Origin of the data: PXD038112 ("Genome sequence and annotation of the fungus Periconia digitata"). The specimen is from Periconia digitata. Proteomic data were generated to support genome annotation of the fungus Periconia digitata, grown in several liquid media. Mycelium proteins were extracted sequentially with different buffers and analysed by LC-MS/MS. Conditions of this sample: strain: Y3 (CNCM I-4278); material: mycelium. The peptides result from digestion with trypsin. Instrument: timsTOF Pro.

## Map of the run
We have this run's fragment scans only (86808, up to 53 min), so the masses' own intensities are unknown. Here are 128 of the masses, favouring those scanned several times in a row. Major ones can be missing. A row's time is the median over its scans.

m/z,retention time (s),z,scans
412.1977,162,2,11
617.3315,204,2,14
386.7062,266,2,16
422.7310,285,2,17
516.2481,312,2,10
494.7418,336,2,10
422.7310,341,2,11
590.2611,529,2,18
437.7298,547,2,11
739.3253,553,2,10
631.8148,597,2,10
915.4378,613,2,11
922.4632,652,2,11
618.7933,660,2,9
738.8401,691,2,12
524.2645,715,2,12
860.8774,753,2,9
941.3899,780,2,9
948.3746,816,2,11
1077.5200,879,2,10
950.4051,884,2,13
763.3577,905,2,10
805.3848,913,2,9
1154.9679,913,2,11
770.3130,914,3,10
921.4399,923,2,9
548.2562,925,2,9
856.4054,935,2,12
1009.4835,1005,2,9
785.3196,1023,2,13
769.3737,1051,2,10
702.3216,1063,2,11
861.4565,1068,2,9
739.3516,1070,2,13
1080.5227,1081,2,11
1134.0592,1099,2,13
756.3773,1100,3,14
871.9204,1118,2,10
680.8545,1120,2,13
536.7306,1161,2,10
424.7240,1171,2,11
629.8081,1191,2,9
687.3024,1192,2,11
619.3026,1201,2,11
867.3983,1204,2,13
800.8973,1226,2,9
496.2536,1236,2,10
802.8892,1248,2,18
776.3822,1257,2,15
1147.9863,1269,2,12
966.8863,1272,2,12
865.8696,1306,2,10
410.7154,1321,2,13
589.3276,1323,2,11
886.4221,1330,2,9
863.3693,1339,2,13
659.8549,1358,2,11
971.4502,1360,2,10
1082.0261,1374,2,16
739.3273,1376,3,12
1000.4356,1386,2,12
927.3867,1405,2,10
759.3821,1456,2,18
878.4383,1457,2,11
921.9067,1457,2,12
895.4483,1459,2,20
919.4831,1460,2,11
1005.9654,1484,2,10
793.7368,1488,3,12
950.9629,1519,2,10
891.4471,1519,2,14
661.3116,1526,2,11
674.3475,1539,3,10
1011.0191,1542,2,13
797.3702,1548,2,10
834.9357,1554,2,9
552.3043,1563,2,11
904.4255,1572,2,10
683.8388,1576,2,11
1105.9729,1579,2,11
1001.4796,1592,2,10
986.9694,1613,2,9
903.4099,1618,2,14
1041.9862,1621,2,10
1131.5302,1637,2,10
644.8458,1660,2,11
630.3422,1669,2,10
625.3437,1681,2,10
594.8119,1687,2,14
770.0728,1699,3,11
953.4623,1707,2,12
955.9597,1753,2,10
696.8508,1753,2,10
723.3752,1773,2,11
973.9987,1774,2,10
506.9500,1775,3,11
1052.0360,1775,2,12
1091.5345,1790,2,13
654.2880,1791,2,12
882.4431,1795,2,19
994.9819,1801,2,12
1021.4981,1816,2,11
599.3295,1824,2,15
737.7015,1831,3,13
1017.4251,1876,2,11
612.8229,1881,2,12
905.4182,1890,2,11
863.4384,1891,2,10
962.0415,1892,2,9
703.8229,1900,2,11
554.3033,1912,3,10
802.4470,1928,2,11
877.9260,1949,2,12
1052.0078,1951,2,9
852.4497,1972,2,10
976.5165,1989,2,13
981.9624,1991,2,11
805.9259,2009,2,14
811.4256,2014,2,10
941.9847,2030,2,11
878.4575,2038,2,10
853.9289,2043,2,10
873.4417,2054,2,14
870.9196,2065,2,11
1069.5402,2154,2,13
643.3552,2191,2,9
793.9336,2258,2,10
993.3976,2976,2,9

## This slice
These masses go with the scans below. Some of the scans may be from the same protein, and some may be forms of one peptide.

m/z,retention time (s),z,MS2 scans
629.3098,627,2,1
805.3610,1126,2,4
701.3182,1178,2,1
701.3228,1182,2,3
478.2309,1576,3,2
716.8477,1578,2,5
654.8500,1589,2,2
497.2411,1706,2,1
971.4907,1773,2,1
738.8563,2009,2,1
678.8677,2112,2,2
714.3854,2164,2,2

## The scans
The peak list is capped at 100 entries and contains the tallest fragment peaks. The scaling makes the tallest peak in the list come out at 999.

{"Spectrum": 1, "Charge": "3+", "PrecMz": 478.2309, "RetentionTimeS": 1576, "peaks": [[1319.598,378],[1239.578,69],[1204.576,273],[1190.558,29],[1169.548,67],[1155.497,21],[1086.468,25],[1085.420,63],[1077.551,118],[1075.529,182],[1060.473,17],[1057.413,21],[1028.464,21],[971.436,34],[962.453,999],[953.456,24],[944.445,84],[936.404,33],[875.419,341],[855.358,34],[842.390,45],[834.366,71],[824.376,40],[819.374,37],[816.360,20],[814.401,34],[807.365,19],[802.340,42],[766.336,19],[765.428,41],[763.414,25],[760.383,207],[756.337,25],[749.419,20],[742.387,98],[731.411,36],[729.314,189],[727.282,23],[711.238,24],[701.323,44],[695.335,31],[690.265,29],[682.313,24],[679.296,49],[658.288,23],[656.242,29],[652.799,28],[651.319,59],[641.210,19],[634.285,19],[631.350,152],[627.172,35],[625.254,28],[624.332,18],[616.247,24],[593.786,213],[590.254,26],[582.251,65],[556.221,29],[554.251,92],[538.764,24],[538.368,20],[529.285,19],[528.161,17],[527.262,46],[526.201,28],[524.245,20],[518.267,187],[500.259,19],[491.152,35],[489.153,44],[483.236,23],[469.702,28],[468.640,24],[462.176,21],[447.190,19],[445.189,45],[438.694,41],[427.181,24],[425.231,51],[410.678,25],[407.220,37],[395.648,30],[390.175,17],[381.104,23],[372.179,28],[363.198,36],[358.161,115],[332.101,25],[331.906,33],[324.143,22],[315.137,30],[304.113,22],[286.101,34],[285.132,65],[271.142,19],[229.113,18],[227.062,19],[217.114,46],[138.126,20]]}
Ranking:
1) LDEISDEIHFSK (confident, 99%)
Protein: T-complex protein 1 subunit epsilon (PDIGIT_LOCUS5019, A0A9W4XNY2)
Identified fragments: y4 518.267, y5 631.350, y6 760.383, y7 875.419, y8 962.453, y9 1075.529, y10 1204.576, y11 1319.598, b2 229.113, b3 358.161, b7 802.340, y2-NH3 217.114, y3-H2O 363.198, y4-H2O 500.259, y6-H2O 742.387, y8-H2O 944.445, y10-H2O²⁺ 593.786, int(HF) 285.132, int(DEIS) 445.189

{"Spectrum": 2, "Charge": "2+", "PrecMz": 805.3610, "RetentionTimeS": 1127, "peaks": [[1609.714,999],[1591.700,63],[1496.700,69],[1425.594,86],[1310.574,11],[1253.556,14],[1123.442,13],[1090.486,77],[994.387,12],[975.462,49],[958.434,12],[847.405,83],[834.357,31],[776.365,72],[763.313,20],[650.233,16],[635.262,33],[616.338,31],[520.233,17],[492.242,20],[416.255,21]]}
Ranking:
1) IADGYDQAC(cam)EAAVAR (confident, 99%)
Protein: T-complex protein 1 subunit epsilon (PDIGIT_LOCUS5019, A0A9W4XNY2)
Identified fragments: y4 416.255, y6 616.338, y7 776.365, y8 847.405, y9 975.462, y10 1090.486, y11 1253.556, y12 1310.574, y13 1425.594, b5 520.233, b6 635.262, b7 763.313, b8 834.357, b9 994.387, b10 1123.442, y9-NH3 958.434, a5 492.242, p 1609.714

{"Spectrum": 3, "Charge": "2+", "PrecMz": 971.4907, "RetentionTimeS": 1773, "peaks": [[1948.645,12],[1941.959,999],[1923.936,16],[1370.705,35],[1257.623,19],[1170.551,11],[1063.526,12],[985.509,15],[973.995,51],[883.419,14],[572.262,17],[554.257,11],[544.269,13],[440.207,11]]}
Ranking:
1) NDGATILSQMEITNHVAK (possible, 60%)
Protein: T-complex protein 1 subunit epsilon (PDIGIT_LOCUS5019, A0A9W4XNY2), if the peptide is right
Identified fragments: y11 1257.623, y12 1370.705, b6 572.262, b6-H2O 554.257, b9-NH3 883.419, a6 544.269, p 1941.959

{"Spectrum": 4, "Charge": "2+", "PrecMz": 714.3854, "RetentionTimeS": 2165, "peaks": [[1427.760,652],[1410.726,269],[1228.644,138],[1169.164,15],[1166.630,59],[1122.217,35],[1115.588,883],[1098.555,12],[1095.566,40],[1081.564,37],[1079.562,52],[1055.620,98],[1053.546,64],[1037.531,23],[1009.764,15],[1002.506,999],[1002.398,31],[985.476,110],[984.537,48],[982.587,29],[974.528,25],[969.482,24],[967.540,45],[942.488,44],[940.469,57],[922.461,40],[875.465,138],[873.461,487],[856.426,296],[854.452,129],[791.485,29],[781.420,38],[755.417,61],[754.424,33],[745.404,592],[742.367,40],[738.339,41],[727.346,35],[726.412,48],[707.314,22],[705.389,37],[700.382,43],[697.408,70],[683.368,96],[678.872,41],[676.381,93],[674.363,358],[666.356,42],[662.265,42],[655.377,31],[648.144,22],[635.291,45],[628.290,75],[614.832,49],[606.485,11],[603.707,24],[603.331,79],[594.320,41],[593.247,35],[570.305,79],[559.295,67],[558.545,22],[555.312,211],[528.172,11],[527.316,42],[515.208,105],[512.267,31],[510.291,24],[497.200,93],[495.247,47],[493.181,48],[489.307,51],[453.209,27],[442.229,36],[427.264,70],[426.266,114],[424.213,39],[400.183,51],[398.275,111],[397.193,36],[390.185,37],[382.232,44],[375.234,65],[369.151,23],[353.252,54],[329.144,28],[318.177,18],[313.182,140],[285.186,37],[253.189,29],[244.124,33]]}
Ranking:
1) AGALLEQAADLIDK (confident, 99%)
Protein: T-complex protein 1 subunit epsilon (PDIGIT_LOCUS5019, A0A9W4XNY2)
Identified fragments: y5 603.331, y6 674.363, y7 745.404, y8 873.461, y9 1002.506, y10 1115.588, y11²⁺ 614.832, y13²⁺ 678.872, b4 313.182, b5 426.266, b6 555.312, b7 683.368, b10 940.469, b11 1053.546, b12 1166.630, y2-H2O 244.124, y8-NH3 856.426, y9-NH3 985.476, y10-NH3 1098.555, b7-NH3 666.356, b10-H2O 922.461, a5 398.275, a6 527.316, a7 655.377, p-H2O²⁺ 705.389, p 1427.760, int(EQA) 329.144, int(EQAA) 400.183, int(LEQA) 442.229

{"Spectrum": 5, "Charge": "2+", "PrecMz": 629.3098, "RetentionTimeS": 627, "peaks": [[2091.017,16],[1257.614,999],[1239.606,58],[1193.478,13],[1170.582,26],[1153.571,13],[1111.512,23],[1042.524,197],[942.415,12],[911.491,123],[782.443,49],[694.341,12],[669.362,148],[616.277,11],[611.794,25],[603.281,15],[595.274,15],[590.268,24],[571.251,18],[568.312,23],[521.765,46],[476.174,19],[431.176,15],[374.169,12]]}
Ranking:
1) SQMEITNHVAK (confident, 99%)
Protein: T-complex protein 1 subunit epsilon (PDIGIT_LOCUS5019, A0A9W4XNY2)
Identified fragments: y5 568.312, y6 669.362, y7 782.443, y8 911.491, y9 1042.524, y9²⁺ 521.765, y10 1170.582, b4 476.174, b10 1111.512, b5-H2O 571.251, p 1257.614, int(MEI) 374.169

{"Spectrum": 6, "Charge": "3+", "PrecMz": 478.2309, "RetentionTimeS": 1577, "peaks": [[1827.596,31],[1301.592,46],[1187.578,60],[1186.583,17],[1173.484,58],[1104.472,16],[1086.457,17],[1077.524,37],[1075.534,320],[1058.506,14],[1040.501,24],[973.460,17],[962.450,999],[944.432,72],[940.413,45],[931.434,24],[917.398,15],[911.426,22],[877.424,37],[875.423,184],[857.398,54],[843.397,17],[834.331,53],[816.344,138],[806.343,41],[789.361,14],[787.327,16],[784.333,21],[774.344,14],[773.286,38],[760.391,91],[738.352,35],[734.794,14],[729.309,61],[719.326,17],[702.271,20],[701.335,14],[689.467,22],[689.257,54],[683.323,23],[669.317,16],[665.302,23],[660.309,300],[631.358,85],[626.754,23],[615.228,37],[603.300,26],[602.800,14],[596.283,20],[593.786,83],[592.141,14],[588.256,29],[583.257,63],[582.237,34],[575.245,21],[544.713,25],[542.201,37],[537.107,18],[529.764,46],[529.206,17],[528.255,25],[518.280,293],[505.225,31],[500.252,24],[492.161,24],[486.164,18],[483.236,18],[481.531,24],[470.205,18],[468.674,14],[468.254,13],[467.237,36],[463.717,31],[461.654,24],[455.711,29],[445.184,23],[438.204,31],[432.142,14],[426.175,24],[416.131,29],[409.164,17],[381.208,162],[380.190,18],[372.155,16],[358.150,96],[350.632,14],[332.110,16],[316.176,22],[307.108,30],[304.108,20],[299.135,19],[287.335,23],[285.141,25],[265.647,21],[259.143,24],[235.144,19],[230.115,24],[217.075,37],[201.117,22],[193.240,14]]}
Same precursor as scan 1 and at about the same time. Shared peaks include that scan's y4, y5, y6, y7, y8 and y9.
Ranking:
1) LDEISDEIHFSK (confident, 99%)
Protein: T-complex protein 1 subunit epsilon (PDIGIT_LOCUS5019, A0A9W4XNY2)
Identified fragments: y3 381.208, y4 518.280, y5 631.358, y5²⁺ 316.176, y6 760.391, y7 875.423, y8 962.450, y9 1075.534, y10²⁺ 602.800, y11²⁺ 660.309, y4-H2O 500.252, y7-H2O 857.398, y8-H2O 944.432, y9-NH3 1058.506, y9-NH3²⁺ 529.764, y10-H2O 1186.583, y10-NH3 1187.578, y10-H2O²⁺ 593.786, y11-H2O 1301.592, b7-H2O 784.333, int(SDE) 332.110, int(EIH) 380.190

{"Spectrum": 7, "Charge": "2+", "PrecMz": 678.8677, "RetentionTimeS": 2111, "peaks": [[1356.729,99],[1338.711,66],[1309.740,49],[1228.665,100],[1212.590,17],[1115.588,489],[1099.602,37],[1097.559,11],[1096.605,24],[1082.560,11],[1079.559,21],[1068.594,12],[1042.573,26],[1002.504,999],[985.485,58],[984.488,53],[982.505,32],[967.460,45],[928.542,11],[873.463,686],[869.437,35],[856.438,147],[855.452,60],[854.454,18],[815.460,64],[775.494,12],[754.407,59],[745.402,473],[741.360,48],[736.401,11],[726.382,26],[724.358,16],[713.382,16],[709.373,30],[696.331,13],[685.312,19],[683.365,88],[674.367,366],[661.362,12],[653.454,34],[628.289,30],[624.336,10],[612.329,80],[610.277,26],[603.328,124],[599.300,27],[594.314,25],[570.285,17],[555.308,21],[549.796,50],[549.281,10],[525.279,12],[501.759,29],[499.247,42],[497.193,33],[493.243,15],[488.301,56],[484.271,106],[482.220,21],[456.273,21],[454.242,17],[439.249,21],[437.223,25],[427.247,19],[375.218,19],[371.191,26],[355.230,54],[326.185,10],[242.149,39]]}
Compared with scan 4, the neutral mass is about 71.04 Da lighter. Shared peaks include scan 4's y5, y6, y7, y8, y9 and y10. Shifted by that mass: scan 4's b4 to 242.149 (b3 here), b5 to 355.230 (b4 here), b6 to 484.271 (b5 here), b7 to 612.329 (b6 here), b10 to 869.437 (b9 here).
Ranking:
1) GALLEQAADLIDK (confident, 99%)
Protein: T-complex protein 1 subunit epsilon (PDIGIT_LOCUS5019, A0A9W4XNY2)
Identified fragments: y3 375.218, y4 488.301, y5 603.328, y6 674.367, y7 745.402, y8 873.463, y9 1002.504, y9²⁺ 501.759, y10 1115.588, y11 1228.665, b3 242.149, b4 355.230, b5 484.271, b6 612.329, b7 683.365, b8 754.407, b9 869.437, b10 982.505, y8-H2O 855.452, y8-NH3 856.438, y9-H2O 984.488, y9-NH3 985.485, y9-NH3²⁺ 493.243, y10-H2O 1097.559, y10-H2O²⁺ 549.281, y10-NH3²⁺ 549.796, b6-H2O 594.314, b8-H2O 736.401, p 1356.729, int(LEQ) 371.191

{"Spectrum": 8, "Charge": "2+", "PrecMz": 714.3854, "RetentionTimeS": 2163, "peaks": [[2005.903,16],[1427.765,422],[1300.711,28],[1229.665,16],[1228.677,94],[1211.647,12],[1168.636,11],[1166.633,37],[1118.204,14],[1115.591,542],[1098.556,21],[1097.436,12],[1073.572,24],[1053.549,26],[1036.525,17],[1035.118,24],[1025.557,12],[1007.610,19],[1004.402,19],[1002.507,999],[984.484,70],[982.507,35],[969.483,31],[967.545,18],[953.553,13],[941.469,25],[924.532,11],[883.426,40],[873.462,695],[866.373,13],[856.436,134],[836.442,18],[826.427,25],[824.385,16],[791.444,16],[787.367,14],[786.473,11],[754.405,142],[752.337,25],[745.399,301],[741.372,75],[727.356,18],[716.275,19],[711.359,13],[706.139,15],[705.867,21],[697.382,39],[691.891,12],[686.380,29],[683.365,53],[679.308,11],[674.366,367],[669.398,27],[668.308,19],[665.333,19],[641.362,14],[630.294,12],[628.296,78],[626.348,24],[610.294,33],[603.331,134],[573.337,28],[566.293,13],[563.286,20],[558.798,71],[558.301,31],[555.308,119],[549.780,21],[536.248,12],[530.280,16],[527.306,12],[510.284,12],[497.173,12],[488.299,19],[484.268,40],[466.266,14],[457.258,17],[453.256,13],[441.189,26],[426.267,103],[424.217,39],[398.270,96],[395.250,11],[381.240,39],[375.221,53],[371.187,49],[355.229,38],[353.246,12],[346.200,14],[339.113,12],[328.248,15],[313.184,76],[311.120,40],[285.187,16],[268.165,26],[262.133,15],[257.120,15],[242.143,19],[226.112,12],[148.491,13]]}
The same precursor as scan 4 and at about the same time. Recurring here: scan 4's b11, b12, y5, y6, y7, y8, y9 and y10.
Ranking:
1) AGALLEQAADLIDK (confident, 99%)
Protein: T-complex protein 1 subunit epsilon (PDIGIT_LOCUS5019, A0A9W4XNY2)
Identified fragments: y2 262.133, y3 375.221, y4 488.299, y5 603.331, y6 674.366, y7 745.399, y8 873.462, y9 1002.507, y10 1115.591, y10²⁺ 558.301, y11 1228.677, b4 313.184, b5 426.267, b6 555.308, b7 683.365, b8 754.405, b11 1053.549, b12 1166.633, y8-NH3 856.436, y9-H2O 984.484, y10-NH3 1098.556, y10-NH3²⁺ 549.780, y11-NH3 1211.647, b11-NH3 1036.525, a5 398.270, a11 1025.557, p-NH3²⁺ 705.867, p 1427.765, int(GALL) 355.229, int(LEQ) 371.187

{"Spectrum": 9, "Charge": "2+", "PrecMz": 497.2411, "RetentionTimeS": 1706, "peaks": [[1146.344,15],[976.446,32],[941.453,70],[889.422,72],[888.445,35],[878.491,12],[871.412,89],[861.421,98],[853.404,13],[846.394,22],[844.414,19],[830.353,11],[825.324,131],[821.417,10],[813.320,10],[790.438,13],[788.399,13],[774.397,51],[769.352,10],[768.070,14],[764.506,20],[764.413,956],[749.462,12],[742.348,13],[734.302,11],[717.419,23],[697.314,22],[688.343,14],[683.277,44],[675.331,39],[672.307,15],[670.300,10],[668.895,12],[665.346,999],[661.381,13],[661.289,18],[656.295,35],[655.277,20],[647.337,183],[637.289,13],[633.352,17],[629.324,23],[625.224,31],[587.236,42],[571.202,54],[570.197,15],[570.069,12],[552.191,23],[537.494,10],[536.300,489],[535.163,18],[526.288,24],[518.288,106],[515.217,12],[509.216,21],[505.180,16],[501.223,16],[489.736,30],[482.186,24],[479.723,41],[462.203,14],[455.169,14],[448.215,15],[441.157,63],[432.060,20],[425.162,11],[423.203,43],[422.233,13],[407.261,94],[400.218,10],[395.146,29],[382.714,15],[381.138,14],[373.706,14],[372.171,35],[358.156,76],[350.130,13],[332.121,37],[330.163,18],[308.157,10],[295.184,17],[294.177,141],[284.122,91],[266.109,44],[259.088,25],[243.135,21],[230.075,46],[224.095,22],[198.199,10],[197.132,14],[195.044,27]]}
Ranking:
1) DNVEELFK (confident, 99%)
Protein: T-complex protein 1 subunit epsilon (PDIGIT_LOCUS5019, A0A9W4XNY2)
Identified fragments: y2 294.177, y3 407.261, y4 536.300, y5 665.346, y6 764.413, y6²⁺ 382.714, b2 230.075, b5 587.236, y4-H2O 518.288, y5-H2O 647.337, y6-H2O²⁺ 373.706, y7-NH3 861.421, b4-NH3 441.157, b5-NH3 570.197, b6-NH3 683.277, b7-NH3 830.353, int(EE) 259.088, int(VEE) 358.156, int(EEL) 372.171

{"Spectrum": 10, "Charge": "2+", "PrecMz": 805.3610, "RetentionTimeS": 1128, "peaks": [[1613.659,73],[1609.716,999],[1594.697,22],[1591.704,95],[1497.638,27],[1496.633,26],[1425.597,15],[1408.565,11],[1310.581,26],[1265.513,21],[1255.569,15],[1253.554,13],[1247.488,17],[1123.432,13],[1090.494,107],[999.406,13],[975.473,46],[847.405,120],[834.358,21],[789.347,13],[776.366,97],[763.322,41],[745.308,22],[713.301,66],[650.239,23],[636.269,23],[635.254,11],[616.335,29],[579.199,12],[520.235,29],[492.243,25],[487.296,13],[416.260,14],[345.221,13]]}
Same precursor as scan 2 and at about the same time. Recurring here: that scan's y6, y7, y8, y9, y10, y11, y12 and y13.
Ranking:
1) IADGYDQAC(cam)EAAVAR (confident, 99%)
Protein: T-complex protein 1 subunit epsilon (PDIGIT_LOCUS5019, A0A9W4XNY2)
Identified fragments: y3 345.221, y4 416.260, y5 487.296, y6 616.335, y7 776.366, y8 847.405, y9 975.473, y10 1090.494, y11 1253.554, y12 1310.581, y13 1425.597, y13²⁺ 713.301, y14 1496.633, b5 520.235, b6 635.254, b7 763.322, b8 834.358, b10 1123.432, b12 1265.513, y13-NH3 1408.565, b7-H2O 745.308, b12-H2O 1247.488, a5 492.243, p 1609.716, y14 iso1 1497.638

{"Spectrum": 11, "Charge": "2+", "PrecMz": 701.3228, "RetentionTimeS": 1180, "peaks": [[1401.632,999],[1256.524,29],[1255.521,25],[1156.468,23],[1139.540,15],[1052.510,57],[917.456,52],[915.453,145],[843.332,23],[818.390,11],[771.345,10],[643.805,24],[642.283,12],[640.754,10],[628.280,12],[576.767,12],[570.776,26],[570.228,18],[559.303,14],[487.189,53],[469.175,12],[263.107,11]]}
Ranking:
1) DFSHPQMPSEVK (confident, 99%)
Protein: T-complex protein 1 subunit epsilon (PDIGIT_LOCUS5019, A0A9W4XNY2)
Identified fragments: y5 559.303, y7 818.390, y8 915.453, y9 1052.510, y10 1139.540, y11²⁺ 643.805, b2 263.107, b4 487.189, b7 843.332, b10 1156.468, b11 1255.521, b11²⁺ 628.280, b4-H2O 469.175, b10-NH3²⁺ 570.228, p 1401.632, b11 iso1 1256.524

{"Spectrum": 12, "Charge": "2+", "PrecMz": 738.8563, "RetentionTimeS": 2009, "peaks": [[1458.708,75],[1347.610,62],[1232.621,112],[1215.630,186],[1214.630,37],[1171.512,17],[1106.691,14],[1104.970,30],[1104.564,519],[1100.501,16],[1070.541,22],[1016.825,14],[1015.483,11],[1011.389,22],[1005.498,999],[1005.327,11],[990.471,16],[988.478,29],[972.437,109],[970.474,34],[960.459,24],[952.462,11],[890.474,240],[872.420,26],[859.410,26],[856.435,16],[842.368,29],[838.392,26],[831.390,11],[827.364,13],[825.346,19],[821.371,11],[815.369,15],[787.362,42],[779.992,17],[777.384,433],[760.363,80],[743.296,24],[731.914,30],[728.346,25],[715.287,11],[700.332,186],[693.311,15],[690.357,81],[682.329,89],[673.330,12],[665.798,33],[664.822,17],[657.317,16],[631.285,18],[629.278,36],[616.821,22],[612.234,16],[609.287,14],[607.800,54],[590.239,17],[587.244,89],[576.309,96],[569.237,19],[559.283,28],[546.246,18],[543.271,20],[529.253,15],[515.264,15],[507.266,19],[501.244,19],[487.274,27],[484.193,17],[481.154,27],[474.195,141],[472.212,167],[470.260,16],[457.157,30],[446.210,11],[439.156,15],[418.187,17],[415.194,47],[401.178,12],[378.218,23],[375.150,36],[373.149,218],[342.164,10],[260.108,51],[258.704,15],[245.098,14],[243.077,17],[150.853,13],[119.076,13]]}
Ranking:
1) (ac)-AMQVDLSNAQMVK (confident, 99%)
Protein: T-complex protein 1 subunit epsilon (PDIGIT_LOCUS5019, A0A9W4XNY2)
Identified fragments: y5 576.309, y6 690.357, y7 777.384, y8 890.474, y9 1005.498, y10 1104.564, y11 1232.621, y11²⁺ 616.821, y12²⁺ 682.329, b2 245.098, b3 373.149, b4 472.212, b5 587.244, b6 700.332, b7 787.362, b9 972.437, b10 1100.501, y5-NH3 559.283, y6-NH3 673.330, y7-NH3 760.363, y9-NH3 988.478, y11-H2O 1214.630, y11-H2O²⁺ 607.800, b5-H2O 569.237, int(SNAQ) 401.178, int(MQVD) 474.195

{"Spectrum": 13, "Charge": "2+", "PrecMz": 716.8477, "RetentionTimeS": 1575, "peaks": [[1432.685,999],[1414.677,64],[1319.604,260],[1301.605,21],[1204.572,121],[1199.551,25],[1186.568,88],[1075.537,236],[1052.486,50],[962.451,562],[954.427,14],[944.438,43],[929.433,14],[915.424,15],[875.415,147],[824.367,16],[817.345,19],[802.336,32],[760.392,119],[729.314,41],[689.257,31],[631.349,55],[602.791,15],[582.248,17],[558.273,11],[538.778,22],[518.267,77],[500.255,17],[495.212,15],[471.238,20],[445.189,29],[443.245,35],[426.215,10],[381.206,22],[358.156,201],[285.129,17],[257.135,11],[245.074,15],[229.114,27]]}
The same neutral mass as scan 1, in a different charge state and at about the same time. Shared peaks include that scan's y4, y5, y6, y7, y8, y9, y10 and y11.
Ranking:
1) LDEISDEIHFSK (confident, 99%)
Protein: T-complex protein 1 subunit epsilon (PDIGIT_LOCUS5019, A0A9W4XNY2)
Identified fragments: y3 381.206, y4 518.267, y5 631.349, y6 760.392, y7 875.415, y8 962.451, y9 1075.537, y10 1204.572, y10²⁺ 602.791, y11 1319.604, b2 229.114, b3 358.156, b4 471.238, b5 558.273, b7 802.336, b8 915.424, b9 1052.486, b10 1199.551, y4-H2O 500.255, y8-H2O 944.438, y10-H2O 1186.568, y11-H2O 1301.605, a4 443.245, p 1432.685, int(DE) 245.074, int(DEIS) 445.189, int(DEIH) 495.212

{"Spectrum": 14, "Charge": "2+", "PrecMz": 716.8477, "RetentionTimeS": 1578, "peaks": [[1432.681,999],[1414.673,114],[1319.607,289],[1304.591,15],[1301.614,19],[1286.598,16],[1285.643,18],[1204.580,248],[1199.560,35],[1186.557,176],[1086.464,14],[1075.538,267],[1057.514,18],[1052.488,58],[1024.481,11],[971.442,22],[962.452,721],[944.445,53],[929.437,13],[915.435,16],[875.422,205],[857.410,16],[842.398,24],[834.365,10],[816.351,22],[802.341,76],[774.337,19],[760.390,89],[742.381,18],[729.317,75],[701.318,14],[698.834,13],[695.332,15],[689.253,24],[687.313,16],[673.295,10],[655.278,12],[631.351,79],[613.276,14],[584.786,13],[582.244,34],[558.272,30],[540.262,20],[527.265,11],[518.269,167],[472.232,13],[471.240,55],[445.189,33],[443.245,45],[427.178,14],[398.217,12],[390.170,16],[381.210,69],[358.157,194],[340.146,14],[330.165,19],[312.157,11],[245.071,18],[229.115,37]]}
Same precursor as scan 13 and at about the same time. The peaks in common include scan 13's y4, y5, y6, y7, y8, y9, y10 and y11.
Ranking:
1) LDEISDEIHFSK (confident, 99%)
Protein: T-complex protein 1 subunit epsilon (PDIGIT_LOCUS5019, A0A9W4XNY2)
Identified fragments: y3 381.210, y4 518.269, y5 631.351, y6 760.390, y7 875.422, y8 962.452, y9 1075.538, y10 1204.580, y11 1319.607, b2 229.115, b3 358.157, b4 471.240, b5 558.272, b6 673.295, b7 802.341, b8 915.435, b9 1052.488, b10 1199.560, b11 1286.598, y6-H2O 742.381, y7-H2O 857.410, y8-H2O 944.445, y9-H2O 1057.514, y10-H2O 1186.557, y11-H2O 1301.614, b3-H2O 340.146, b5-H2O 540.262, b6-H2O 655.278, a3 330.165, a4 443.245, p 1432.681, int(IHF) 398.217, int(DEIS) 445.189

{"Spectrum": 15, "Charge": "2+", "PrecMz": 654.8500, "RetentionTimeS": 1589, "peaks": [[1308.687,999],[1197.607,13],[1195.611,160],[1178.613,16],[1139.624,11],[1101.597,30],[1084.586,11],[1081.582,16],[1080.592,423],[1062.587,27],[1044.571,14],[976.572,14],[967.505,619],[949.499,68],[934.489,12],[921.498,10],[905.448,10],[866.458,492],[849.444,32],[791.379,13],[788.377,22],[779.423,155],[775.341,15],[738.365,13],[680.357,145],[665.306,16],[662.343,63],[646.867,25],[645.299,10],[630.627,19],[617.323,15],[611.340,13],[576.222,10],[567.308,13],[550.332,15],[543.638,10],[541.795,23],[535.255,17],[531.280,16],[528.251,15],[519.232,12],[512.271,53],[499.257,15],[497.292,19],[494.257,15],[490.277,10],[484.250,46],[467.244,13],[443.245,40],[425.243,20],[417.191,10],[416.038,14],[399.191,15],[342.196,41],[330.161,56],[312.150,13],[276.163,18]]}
Ranking:
1) LDITSVEEFKK (confident, 99%)
Protein: T-complex protein 1 subunit epsilon (PDIGIT_LOCUS5019, A0A9W4XNY2)
Identified fragments: y5 680.357, y6 779.423, y7 866.458, y8 967.505, y8²⁺ 484.250, y9 1080.592, y10 1195.611, b3 342.196, b4 443.245, y5-H2O 662.343, y7-NH3 849.444, y8-H2O 949.499, y9-H2O 1062.587, b4-H2O 425.243, b5-H2O 512.271, b6-H2O 611.340, p 1308.687, int(DIT) 330.161

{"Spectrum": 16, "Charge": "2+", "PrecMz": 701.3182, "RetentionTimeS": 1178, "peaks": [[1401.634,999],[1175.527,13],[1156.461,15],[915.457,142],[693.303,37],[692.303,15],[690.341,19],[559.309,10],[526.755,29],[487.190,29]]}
Same precursor as scan 11 and at about the same time. Shared peaks include scan 11's b4, b10, y5 and y8.
Ranking:
1) DFSHPQMPSEVK (probable, 90%)
Protein: T-complex protein 1 subunit epsilon (PDIGIT_LOCUS5019, A0A9W4XNY2)
Identified fragments: y5 559.309, y6 690.341, y8 915.457, y9²⁺ 526.755, b4 487.190, b10 1156.461, p-H2O²⁺ 692.303, p 1401.634

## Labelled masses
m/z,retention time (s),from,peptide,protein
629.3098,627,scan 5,SQMEITNHVAK,T-complex protein 1 subunit epsilon (A0A9W4XNY2)
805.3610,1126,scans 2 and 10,IADGYDQAC(cam)EAAVAR,T-complex protein 1 subunit epsilon (A0A9W4XNY2)
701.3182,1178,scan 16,DFSHPQMPSEVK,T-complex protein 1 subunit epsilon (A0A9W4XNY2)
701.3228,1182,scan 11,DFSHPQMPSEVK,T-complex protein 1 subunit epsilon (A0A9W4XNY2)
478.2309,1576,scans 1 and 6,LDEISDEIHFSK,T-complex protein 1 subunit epsilon (A0A9W4XNY2)
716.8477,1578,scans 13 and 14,LDEISDEIHFSK,T-complex protein 1 subunit epsilon (A0A9W4XNY2)
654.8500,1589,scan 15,LDITSVEEFKK,T-complex protein 1 subunit epsilon (A0A9W4XNY2)
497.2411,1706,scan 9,DNVEELFK,T-complex protein 1 subunit epsilon (A0A9W4XNY2)
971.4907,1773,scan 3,NDGATILSQMEITNHVAK (uncertain),"T-complex protein 1 subunit epsilon (A0A9W4XNY2), if the peptide is right"
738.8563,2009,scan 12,(ac)-AMQVDLSNAQMVK,T-complex protein 1 subunit epsilon (A0A9W4XNY2)
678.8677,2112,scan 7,GALLEQAADLIDK,T-complex protein 1 subunit epsilon (A0A9W4XNY2)
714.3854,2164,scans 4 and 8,AGALLEQAADLIDK,T-complex protein 1 subunit epsilon (A0A9W4XNY2)

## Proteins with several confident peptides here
- Scans 1, 2, 4, 5, 6, 7, 8, 9, 10, 11, 12, 13, 14, 15 and 16: 9 peptides of T-complex protein 1 subunit epsilon (PDIGIT_LOCUS5019, A0A9W4XNY2). These scans cover residues 2-14, 84-94, 118-131, 138-172, 238-249 and 271-281 of its 548 residues. Scan 3 may belong here too.